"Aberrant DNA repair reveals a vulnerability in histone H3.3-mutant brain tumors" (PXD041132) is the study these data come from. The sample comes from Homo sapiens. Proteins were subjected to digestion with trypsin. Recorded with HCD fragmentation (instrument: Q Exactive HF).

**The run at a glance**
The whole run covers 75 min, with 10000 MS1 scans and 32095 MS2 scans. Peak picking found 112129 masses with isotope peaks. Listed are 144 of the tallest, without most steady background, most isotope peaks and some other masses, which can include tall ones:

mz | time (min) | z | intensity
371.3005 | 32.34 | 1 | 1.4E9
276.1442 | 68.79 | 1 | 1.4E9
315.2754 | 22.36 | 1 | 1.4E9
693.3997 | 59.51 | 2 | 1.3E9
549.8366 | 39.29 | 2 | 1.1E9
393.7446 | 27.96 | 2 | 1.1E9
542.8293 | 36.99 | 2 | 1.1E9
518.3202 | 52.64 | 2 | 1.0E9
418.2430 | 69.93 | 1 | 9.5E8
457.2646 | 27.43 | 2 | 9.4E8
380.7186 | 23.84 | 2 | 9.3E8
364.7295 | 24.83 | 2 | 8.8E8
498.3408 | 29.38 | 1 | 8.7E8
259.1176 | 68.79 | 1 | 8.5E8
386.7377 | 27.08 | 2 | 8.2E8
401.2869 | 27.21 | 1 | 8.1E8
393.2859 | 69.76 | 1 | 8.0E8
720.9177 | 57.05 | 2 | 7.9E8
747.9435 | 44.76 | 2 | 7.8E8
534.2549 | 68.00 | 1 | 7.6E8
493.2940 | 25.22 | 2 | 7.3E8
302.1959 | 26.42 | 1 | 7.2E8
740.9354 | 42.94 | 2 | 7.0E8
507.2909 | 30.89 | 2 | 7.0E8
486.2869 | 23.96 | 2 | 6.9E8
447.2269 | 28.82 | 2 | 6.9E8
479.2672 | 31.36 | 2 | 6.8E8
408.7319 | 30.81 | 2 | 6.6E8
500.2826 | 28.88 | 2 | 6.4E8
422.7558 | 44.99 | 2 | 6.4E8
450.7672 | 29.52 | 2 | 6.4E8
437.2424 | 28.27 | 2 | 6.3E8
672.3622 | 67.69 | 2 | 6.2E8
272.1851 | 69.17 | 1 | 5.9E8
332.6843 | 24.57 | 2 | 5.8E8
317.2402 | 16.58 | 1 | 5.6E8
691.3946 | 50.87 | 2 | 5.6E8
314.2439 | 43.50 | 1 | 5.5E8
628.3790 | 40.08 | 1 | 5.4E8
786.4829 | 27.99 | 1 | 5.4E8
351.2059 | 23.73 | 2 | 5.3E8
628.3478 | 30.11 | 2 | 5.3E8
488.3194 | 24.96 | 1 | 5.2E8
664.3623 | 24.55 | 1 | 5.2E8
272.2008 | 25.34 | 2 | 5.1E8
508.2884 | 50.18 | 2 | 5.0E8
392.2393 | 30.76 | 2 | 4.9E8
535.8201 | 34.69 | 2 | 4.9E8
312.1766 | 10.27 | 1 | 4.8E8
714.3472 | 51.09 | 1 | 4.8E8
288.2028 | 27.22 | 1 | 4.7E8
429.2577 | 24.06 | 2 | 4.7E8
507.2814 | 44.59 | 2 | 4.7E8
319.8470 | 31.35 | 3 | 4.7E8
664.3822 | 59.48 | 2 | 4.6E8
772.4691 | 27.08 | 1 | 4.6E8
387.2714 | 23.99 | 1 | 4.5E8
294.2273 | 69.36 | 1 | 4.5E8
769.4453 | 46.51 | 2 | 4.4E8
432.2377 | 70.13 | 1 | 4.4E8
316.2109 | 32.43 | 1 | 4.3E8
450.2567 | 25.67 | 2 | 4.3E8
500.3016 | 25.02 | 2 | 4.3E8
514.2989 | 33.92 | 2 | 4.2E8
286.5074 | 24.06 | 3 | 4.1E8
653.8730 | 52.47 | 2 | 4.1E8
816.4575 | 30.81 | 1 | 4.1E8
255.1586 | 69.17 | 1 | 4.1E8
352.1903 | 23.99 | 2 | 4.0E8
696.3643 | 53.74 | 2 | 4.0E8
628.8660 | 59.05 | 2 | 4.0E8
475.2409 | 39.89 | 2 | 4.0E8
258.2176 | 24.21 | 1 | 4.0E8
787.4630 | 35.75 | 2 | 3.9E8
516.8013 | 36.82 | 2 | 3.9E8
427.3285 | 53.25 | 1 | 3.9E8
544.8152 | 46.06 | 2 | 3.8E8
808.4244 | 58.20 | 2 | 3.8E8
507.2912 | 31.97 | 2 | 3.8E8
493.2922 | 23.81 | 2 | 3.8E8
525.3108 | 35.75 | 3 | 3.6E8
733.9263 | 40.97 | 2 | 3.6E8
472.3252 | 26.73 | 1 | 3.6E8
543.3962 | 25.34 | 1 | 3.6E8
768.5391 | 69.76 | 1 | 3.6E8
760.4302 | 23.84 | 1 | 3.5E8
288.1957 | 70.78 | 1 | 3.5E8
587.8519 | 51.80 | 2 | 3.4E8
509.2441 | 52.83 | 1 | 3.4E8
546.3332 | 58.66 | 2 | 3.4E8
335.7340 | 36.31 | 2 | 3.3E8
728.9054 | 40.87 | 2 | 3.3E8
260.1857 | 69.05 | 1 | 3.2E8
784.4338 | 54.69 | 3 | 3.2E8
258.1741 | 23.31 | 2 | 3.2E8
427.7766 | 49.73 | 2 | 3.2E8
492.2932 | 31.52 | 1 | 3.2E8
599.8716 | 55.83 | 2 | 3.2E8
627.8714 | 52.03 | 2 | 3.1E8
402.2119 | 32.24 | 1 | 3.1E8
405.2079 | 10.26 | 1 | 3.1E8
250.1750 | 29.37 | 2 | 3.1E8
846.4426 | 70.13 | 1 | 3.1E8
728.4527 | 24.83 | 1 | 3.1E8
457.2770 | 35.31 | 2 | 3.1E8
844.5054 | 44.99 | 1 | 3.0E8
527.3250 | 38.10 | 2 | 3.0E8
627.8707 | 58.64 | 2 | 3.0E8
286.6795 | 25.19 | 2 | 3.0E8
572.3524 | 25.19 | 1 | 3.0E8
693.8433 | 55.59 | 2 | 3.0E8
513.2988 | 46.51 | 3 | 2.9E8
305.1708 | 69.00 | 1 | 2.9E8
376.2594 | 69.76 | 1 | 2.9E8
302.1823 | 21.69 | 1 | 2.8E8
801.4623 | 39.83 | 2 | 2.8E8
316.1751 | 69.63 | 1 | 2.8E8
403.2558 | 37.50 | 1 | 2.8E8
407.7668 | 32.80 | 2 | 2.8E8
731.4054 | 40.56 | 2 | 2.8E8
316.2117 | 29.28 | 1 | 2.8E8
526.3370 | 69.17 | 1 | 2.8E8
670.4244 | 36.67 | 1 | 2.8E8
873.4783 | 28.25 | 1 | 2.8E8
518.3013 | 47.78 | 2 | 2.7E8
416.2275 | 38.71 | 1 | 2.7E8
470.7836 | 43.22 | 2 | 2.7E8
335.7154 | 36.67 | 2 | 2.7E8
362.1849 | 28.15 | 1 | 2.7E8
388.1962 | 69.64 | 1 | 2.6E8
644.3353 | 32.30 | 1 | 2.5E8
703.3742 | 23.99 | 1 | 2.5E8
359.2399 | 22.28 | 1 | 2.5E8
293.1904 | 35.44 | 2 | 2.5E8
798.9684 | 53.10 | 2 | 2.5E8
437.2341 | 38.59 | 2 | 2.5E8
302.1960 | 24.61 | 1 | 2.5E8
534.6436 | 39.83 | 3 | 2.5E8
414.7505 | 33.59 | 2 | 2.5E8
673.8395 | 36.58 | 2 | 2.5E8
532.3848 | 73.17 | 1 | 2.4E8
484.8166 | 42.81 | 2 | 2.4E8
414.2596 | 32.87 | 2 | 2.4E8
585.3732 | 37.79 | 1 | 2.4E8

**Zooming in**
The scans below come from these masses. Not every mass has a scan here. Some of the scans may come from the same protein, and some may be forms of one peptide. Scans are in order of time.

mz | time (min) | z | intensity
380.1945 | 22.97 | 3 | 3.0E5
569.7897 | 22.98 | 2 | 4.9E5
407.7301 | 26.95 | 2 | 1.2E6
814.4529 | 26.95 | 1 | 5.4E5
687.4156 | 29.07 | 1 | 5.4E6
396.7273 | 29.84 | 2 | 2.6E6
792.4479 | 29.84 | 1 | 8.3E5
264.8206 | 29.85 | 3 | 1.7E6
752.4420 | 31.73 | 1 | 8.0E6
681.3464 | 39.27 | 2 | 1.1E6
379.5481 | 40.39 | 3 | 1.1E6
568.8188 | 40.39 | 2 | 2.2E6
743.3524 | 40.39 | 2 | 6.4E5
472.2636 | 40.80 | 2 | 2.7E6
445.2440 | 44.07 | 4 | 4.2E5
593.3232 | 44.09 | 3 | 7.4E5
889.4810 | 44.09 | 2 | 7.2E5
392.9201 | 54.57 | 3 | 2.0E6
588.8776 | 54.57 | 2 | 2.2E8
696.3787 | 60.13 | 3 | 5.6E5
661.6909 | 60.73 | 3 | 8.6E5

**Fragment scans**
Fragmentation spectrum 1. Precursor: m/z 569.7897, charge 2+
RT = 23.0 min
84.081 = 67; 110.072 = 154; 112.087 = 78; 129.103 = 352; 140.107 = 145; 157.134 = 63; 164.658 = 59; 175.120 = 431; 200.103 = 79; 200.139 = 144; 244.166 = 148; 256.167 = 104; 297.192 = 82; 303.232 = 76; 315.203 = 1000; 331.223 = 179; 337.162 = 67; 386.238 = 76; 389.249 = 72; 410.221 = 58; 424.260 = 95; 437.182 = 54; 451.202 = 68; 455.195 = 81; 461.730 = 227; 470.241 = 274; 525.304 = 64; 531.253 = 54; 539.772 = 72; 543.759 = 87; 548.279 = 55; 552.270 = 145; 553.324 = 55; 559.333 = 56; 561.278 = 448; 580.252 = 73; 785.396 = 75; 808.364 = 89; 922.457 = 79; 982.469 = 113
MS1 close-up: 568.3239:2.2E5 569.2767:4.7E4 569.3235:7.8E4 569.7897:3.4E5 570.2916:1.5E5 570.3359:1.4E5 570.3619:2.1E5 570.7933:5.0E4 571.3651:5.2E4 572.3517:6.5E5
What each peak is:
  175.120 y1
  331.223 y2
  559.333 y4
  470.241 y7(2+)
  200.103 b2
  337.162 b3
  451.202 b4
  580.252 b5
  808.364 b7
  785.396 y6-NH3
  922.457 y7-NH3
  461.730 y7-NH3(2+)
  561.278 parent-NH3(2+)
  110.072 imm H
  112.087 imm R-NH3
Leading candidate: AQHNEVERR, 99%
Source protein: Upstream stimulatory factor 1 (USF1, P22415) (or a close relative)

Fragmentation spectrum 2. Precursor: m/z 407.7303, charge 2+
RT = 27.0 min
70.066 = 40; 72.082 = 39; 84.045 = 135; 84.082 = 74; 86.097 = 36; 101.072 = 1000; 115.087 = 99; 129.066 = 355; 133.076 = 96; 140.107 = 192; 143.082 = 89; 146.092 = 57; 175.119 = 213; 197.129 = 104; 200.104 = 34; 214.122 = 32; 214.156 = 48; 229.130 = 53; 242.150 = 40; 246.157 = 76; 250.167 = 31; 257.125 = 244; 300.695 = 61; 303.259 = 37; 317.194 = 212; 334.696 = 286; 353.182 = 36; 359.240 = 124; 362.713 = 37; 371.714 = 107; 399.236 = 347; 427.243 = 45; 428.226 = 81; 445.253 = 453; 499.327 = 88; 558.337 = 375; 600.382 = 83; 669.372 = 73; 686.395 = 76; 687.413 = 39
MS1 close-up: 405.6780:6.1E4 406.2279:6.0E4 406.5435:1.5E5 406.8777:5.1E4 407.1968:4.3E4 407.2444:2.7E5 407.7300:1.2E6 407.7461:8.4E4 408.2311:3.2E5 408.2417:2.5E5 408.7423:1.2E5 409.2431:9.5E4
What each peak is:
  175.119 y1
  246.157 y2
  317.194 y3
  445.253 y4
  558.337 y5
  686.395 y6
  129.066 b2
  257.125 b3
  427.243 y4-H2O
  428.226 y4-NH3
  669.372 y6-NH3
  353.182 b4-NH3
  101.072 a2
  229.130 a3
  115.087 int. AA-CO
  143.082 int. AA
  200.104 int. AQ
  214.156 int. QI-CO
  242.150 int. QI
  84.045 imm Q-NH3
  86.097 imm L/I
Leading candidate: GAQIQAAR, 99%
Source protein: BRCA1-A complex subunit Abraxas 1 (ABRAXAS1, Q6UWZ7)

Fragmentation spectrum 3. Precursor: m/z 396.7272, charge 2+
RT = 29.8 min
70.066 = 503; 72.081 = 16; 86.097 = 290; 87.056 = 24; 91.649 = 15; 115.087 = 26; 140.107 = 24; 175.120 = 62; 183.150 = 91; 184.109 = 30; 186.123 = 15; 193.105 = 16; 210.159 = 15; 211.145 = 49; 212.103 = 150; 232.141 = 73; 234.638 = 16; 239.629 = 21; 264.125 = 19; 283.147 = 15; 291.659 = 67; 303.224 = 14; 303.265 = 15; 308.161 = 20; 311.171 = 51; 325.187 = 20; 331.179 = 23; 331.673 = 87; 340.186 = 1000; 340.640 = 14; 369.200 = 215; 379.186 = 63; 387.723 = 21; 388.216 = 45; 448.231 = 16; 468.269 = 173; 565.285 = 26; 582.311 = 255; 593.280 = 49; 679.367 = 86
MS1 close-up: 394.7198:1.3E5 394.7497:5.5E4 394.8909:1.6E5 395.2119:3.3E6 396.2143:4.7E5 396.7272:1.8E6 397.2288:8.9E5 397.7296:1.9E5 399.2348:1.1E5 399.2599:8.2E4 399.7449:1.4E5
What each peak is:
  175.120 y1
  232.141 y2
  369.200 y3
  468.269 y4
  234.638 y4(2+)
  582.311 y5
  291.659 y5(2+)
  679.367 y6
  340.186 y6(2+)
  211.145 b2
  325.187 b3
  565.285 y5-NH3
  283.147 y5-NH3(2+)
  331.673 y6-NH3(2+)
  308.161 b3-NH3
  183.150 a2
  387.723 parent-H2O(2+)
  388.216 parent-NH3(2+)
  184.109 int. PN-CO
  212.103 int. PN
  311.171 int. PNV
  448.231 int. PNVH
  70.066 imm P
  72.081 imm V
  86.097 imm L/I
  87.056 imm N
Leading candidate: LPNVHGR, 99%
Source protein: Aminoacyl tRNA synthase complex-interacting multifunctional protein 2 (AIMP2, Q13155)

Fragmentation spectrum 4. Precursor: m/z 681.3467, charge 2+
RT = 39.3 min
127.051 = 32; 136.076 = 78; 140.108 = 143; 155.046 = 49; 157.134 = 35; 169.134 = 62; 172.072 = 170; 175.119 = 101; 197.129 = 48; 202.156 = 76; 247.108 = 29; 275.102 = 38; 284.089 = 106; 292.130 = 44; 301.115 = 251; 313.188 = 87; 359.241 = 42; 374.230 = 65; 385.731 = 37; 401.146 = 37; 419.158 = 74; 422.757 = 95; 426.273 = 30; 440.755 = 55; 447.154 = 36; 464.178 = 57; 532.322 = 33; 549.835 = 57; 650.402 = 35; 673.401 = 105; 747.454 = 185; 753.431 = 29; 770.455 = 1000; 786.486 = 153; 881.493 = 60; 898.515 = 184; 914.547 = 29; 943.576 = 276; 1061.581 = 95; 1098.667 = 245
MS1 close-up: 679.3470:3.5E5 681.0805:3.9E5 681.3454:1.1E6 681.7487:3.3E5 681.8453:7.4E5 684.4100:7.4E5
What each peak is:
  175.119 y1
  359.241 y2
  673.401 y5
  770.455 y6
  385.731 y6(2+)
  898.515 y7
  1061.581 y8
  172.072 b2
  301.115 b3
  464.178 b4
  753.431 y6-NH3
  881.493 y7-NH3
  440.755 y7-H2O(2+)
  155.046 b2-NH3
  284.089 b3-NH3
  447.154 b4-NH3
  292.130 int. YQ
  136.076 imm Y
Leading candidate: GNEYQPSNIK(prop)R, 90%
Source protein: Large ribosomal subunit protein bL34m (MRPL34, Q9BQ48)

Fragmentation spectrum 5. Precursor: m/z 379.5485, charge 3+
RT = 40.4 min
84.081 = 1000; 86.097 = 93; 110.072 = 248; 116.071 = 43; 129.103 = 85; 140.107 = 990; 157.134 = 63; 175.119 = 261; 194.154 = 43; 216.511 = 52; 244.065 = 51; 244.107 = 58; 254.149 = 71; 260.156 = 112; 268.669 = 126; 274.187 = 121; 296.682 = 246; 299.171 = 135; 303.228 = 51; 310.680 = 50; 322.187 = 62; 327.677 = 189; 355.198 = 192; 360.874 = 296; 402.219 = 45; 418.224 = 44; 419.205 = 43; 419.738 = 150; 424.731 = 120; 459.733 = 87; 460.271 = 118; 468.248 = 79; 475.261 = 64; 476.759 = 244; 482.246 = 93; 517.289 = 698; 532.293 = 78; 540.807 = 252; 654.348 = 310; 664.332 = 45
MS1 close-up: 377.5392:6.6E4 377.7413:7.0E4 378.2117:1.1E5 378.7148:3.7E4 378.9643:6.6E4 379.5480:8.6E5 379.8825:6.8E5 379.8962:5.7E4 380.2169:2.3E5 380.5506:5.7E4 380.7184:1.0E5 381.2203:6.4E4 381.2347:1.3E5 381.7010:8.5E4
What each peak is:
  175.119 y1
  274.187 y2
  460.271 y3
  517.289 y4
  654.348 y5
  327.677 y5(2+)
  419.738 y6(2+)
  476.759 y7(2+)
  299.171 b2
  310.680 b4(2+)
  468.248 y7-NH3(2+)
  157.134 a1
  110.072 imm H
Leading candidate: K(prop)NK(prop)HGWVR, 80%; or (prop)-KNK(prop)HGWVR, 10%
Source protein: Large ribosomal subunit protein bL34m (MRPL34, Q9BQ48)

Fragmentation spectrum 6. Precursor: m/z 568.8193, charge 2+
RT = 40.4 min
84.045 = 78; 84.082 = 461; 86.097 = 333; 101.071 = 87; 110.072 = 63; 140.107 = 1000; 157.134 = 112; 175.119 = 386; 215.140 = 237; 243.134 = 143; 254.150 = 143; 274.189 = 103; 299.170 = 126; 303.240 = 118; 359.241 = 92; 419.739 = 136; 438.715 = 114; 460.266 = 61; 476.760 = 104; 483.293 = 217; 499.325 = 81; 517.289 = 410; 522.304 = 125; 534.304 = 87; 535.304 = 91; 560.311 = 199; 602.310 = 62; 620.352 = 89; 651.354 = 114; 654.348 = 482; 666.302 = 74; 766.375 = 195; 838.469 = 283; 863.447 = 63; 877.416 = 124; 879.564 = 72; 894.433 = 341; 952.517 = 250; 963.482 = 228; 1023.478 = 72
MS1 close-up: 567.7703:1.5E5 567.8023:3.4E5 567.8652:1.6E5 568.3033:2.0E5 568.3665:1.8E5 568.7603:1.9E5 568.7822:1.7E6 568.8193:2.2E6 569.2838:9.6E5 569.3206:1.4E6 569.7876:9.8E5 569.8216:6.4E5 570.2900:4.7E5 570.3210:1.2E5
What each peak is:
  175.119 y1
  274.189 y2
  460.266 y3
  517.289 y4
  654.348 y5
  838.469 y6
  419.739 y6(2+)
  952.517 y7
  476.760 y7(2+)
  299.170 b2
  483.293 b3
  620.352 b4
  863.447 b6
  157.134 a1
  560.311 parent-NH3(2+)
  110.072 imm H
Leading candidate: K(prop)NK(prop)HGWVR, 80%; or (prop)-KNK(prop)HGWVR, 10%
Source protein: Large ribosomal subunit protein bL34m (MRPL34, Q9BQ48)

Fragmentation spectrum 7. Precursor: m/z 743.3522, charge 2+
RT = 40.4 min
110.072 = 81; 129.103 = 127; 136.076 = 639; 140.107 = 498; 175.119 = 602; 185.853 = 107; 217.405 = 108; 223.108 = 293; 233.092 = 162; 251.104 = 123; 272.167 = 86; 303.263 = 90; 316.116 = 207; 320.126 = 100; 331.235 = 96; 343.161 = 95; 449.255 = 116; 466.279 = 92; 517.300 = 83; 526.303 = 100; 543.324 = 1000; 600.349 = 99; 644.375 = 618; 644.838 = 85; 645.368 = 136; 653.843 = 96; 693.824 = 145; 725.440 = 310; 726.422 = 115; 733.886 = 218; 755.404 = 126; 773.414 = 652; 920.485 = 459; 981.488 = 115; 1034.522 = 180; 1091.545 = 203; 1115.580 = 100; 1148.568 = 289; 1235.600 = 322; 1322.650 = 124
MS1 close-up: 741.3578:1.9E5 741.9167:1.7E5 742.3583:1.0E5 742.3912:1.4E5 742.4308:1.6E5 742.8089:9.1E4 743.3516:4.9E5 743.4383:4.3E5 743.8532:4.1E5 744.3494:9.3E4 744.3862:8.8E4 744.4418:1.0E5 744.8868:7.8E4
What each peak is:
  175.119 y1
  543.324 y4
  644.375 y5
  773.414 y6
  920.485 y7
  1034.522 y8
  1091.545 y9
  1148.568 y10
  1235.600 y11
  251.104 b2
  526.303 y4-NH3
  755.404 y6-H2O
  233.092 b2-H2O
  320.126 b3-H2O
  223.108 a2
  136.076 imm Y
Leading candidate: YSSGGNFETPSK(prop)R, 90%
Source protein: Occludin (OCLN, Q16625)

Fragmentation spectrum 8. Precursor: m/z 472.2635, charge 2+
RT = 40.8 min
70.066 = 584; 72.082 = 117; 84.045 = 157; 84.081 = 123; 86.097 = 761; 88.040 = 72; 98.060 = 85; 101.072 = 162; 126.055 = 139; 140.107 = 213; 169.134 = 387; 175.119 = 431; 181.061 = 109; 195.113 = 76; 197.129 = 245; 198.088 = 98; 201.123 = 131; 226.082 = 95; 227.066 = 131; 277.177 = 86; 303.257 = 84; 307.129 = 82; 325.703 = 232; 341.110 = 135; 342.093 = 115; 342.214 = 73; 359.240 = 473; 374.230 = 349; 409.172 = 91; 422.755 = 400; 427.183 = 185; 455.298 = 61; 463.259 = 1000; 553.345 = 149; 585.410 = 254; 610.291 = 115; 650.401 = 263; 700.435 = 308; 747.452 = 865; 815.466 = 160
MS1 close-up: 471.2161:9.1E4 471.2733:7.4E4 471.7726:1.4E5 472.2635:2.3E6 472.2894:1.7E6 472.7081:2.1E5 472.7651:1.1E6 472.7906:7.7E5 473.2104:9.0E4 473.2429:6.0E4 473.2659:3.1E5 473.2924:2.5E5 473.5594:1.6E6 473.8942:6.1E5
What each peak is:
  175.119 y1
  359.240 y2
  585.410 y4
  700.435 y5
  815.466 y6
  342.214 y2-NH3
  455.298 y3-NH3
  226.082 b2-H2O
  227.066 b2-NH3
  341.110 b3-H2O
  342.093 b3-NH3
  101.072 a1
  463.259 parent-H2O(2+)
  84.045 imm Q-NH3
  86.097 imm L/I
  88.040 imm D
Leading candidate: QDDILK(prop)R, 90%
Source protein: Aminoacyl tRNA synthase complex-interacting multifunctional protein 2 (AIMP2, Q13155)

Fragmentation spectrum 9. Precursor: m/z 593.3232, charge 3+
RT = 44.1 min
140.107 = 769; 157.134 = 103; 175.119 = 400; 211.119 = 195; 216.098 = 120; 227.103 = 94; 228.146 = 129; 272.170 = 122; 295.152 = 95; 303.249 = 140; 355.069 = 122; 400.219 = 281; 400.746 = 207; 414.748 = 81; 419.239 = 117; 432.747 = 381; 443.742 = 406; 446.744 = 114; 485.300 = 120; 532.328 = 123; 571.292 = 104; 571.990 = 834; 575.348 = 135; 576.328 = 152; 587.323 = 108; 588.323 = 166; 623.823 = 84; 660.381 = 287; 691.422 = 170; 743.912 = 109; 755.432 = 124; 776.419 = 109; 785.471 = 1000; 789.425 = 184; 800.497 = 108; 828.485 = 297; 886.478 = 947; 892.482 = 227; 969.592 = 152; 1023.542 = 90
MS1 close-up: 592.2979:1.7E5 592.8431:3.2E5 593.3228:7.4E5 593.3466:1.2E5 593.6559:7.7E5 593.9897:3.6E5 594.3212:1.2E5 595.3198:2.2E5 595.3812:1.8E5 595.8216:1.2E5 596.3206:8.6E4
What each peak is:
  175.119 y1
  272.170 y2
  419.239 y3
  532.328 y4
  660.381 y5
  789.425 y6
  886.478 y7
  443.742 y7(2+)
  1023.542 y8
  228.146 b2
  755.432 b6
  892.482 b7
  446.744 b7(2+)
  623.823 b10(2+)
  211.119 b2-NH3
  691.422 b6-CH4SO
  828.485 b7-CH4SO
  571.990 parent-CH4SO(3+)
  587.323 parent-H2O(3+)
Leading candidate: ARPVM(ox)K(prop)HPEQIFPR, 90%
Source protein: Small ribosomal subunit protein uS9m (MRPS9, P82933)

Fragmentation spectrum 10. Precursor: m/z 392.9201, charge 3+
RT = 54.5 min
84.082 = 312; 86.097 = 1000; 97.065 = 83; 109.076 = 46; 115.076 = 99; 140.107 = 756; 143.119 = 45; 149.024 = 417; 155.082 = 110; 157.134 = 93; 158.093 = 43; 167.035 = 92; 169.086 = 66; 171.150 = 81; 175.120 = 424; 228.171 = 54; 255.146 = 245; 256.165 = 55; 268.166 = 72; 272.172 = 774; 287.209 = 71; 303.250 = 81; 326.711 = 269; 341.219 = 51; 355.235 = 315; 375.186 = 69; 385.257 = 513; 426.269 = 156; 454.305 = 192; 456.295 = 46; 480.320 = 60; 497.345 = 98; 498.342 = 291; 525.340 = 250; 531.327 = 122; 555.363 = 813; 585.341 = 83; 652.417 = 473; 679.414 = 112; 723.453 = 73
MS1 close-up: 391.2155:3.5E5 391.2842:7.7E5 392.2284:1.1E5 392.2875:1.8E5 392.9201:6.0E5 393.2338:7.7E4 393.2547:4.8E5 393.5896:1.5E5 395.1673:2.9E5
What each peak is:
  175.120 y1
  272.172 y2
  385.257 y3
  498.342 y4
  555.363 y5
  652.417 y6
  326.711 y6(2+)
  723.453 y7
  454.305 b4
  525.340 b5
  679.414 b7
  158.093 y1-NH3
  255.146 y2-NH3
  497.345 a5
  155.082 int. PG
  228.171 int. K(prop)A-CO
  256.165 int. K(prop)A
  268.166 int. PGI
  355.235 int. GLK(prop)
  426.269 int. GLK(prop)A
  86.097 imm L/I
Leading candidate: VGLK(prop)APGIIPR, 85%
Source protein: ATP synthase F(1) complex subunit alpha, mitochondrial (ATP5F1A, P25705)

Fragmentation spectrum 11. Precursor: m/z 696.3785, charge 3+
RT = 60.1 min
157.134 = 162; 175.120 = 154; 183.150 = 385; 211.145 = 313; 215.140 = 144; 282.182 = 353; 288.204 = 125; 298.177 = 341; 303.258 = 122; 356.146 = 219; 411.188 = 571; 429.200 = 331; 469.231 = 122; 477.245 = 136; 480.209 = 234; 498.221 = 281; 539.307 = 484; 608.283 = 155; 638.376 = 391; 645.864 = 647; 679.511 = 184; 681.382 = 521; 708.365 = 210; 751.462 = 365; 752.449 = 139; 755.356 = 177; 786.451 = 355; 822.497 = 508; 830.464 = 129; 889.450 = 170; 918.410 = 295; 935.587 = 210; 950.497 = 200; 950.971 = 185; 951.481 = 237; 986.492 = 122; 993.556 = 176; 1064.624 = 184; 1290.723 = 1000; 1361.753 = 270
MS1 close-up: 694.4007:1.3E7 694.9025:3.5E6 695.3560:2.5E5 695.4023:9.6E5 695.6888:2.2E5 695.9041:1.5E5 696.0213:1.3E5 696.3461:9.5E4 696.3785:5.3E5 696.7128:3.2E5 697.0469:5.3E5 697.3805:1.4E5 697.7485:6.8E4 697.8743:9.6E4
What each peak is:
  175.120 y1
  288.204 y2
  539.307 y4
  638.376 y5
  751.462 y6
  822.497 y7
  935.587 y8
  1064.624 y9
  1290.723 y11
  645.864 y11(2+)
  1361.753 y12
  681.382 y12(2+)
  786.451 y14(2+)
  429.200 b3
  411.188 b3-H2O
  498.221 b4-H2O
  708.365 b6-H2O
  183.150 int. PI-CO
  211.145 int. PI
  282.182 int. PIA
  298.177 int. SPI
  356.146 int. PEE
  469.231 int. PEEL
Leading candidate: EDK(prop)SPIAPEELALVHNLR, 90%
Source protein: Small ribosomal subunit protein mS29 (DAP3, P51398)

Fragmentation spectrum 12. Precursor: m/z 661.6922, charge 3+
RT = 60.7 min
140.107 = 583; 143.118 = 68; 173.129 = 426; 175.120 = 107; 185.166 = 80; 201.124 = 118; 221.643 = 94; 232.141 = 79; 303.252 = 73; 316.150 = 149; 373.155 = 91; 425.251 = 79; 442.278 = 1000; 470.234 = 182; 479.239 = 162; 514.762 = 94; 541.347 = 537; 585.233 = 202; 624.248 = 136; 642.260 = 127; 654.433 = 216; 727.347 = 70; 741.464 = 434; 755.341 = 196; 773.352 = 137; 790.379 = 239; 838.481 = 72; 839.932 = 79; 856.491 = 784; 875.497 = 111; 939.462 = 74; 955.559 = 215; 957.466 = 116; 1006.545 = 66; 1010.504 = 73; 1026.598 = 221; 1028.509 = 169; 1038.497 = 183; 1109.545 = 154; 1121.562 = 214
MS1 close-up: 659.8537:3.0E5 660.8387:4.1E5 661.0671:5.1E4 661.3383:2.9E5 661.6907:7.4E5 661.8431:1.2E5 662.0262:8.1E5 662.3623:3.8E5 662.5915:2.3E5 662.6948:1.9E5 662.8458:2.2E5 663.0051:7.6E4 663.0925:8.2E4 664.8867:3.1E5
What each peak is:
  175.120 y1
  232.141 y2
  442.278 y4
  221.643 y4(2+)
  541.347 y5
  654.433 y6
  741.464 y7
  856.491 y8
  955.559 y9
  1026.598 y10
  773.352 b7
  957.466 b8
  479.239 b8(2+)
  1028.509 b9
  514.762 b9(2+)
  425.251 y4-NH3
  838.481 y8-H2O
  585.233 b5-H2O
  642.260 b6-H2O
  755.341 b7-H2O
  939.462 b8-H2O
  470.234 b8-H2O(2+)
  1010.504 b9-H2O
  173.129 int. SL-CO
  201.124 int. SL
  316.150 int. DSL
  373.155 int. PM(ox)Q
Leading candidate: EPM(ox)QTGIK(prop)AVDSLVPIGR, 90%
Source protein: ATP synthase F(1) complex subunit alpha, mitochondrial (ATP5F1A, P25705)

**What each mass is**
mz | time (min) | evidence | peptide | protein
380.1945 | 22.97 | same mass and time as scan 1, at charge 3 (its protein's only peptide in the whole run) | AQHNEVERR | USF1 (or a close relative) (rests on one peptide)
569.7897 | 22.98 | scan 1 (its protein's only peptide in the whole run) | AQHNEVERR | USF1 (or a close relative) (rests on one peptide)
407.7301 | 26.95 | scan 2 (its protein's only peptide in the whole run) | GAQIQAAR | ABRAXAS1 (rests on one peptide)
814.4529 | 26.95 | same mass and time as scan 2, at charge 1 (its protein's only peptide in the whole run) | GAQIQAAR | ABRAXAS1 (rests on one peptide)
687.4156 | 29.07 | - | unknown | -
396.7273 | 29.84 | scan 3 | LPNVHGR | AIMP2
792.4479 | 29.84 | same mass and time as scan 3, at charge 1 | LPNVHGR | AIMP2
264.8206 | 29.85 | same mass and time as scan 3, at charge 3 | LPNVHGR | AIMP2
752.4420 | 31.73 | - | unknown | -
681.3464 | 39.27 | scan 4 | GNEYQPSNIK(prop)R | MRPL34
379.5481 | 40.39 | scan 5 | K(prop)NK(prop)HGWVR (site uncertain) | MRPL34
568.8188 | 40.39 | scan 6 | K(prop)NK(prop)HGWVR (site uncertain) | MRPL34
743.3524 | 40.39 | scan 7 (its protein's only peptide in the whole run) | YSSGGNFETPSK(prop)R | OCLN (rests on one peptide)
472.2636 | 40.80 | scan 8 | QDDILK(prop)R | AIMP2
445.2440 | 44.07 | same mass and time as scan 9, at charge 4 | ARPVM(ox)K(prop)HPEQIFPR | MRPS9
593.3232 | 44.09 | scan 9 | ARPVM(ox)K(prop)HPEQIFPR | MRPS9
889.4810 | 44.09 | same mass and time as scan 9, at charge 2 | ARPVM(ox)K(prop)HPEQIFPR | MRPS9
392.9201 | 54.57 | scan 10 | VGLK(prop)APGIIPR | ATP5F1A
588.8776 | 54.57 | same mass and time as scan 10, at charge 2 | VGLK(prop)APGIIPR | ATP5F1A
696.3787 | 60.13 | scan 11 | EDK(prop)SPIAPEELALVHNLR | DAP3
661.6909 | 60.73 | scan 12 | EPM(ox)QTGIK(prop)AVDSLVPIGR | ATP5F1A

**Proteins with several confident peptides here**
- Scans 3 and 8: 2 peptides of Aminoacyl tRNA synthase complex-interacting multifunctional protein 2 (AIMP2, Q13155). These scans cover residues 27-33 and 59-65 of its 320 residues.
- Scans 4, 5 and 6: 2 peptides of Large ribosomal subunit protein bL34m (MRPL34, Q9BQ48). These scans cover residues 50-68 of its 92 residues.
- Scans 10 and 12: 2 peptides of ATP synthase F(1) complex subunit alpha, mitochondrial (ATP5F1A, P25705). These scans cover residues 172-182 and 187-204 of its 553 residues.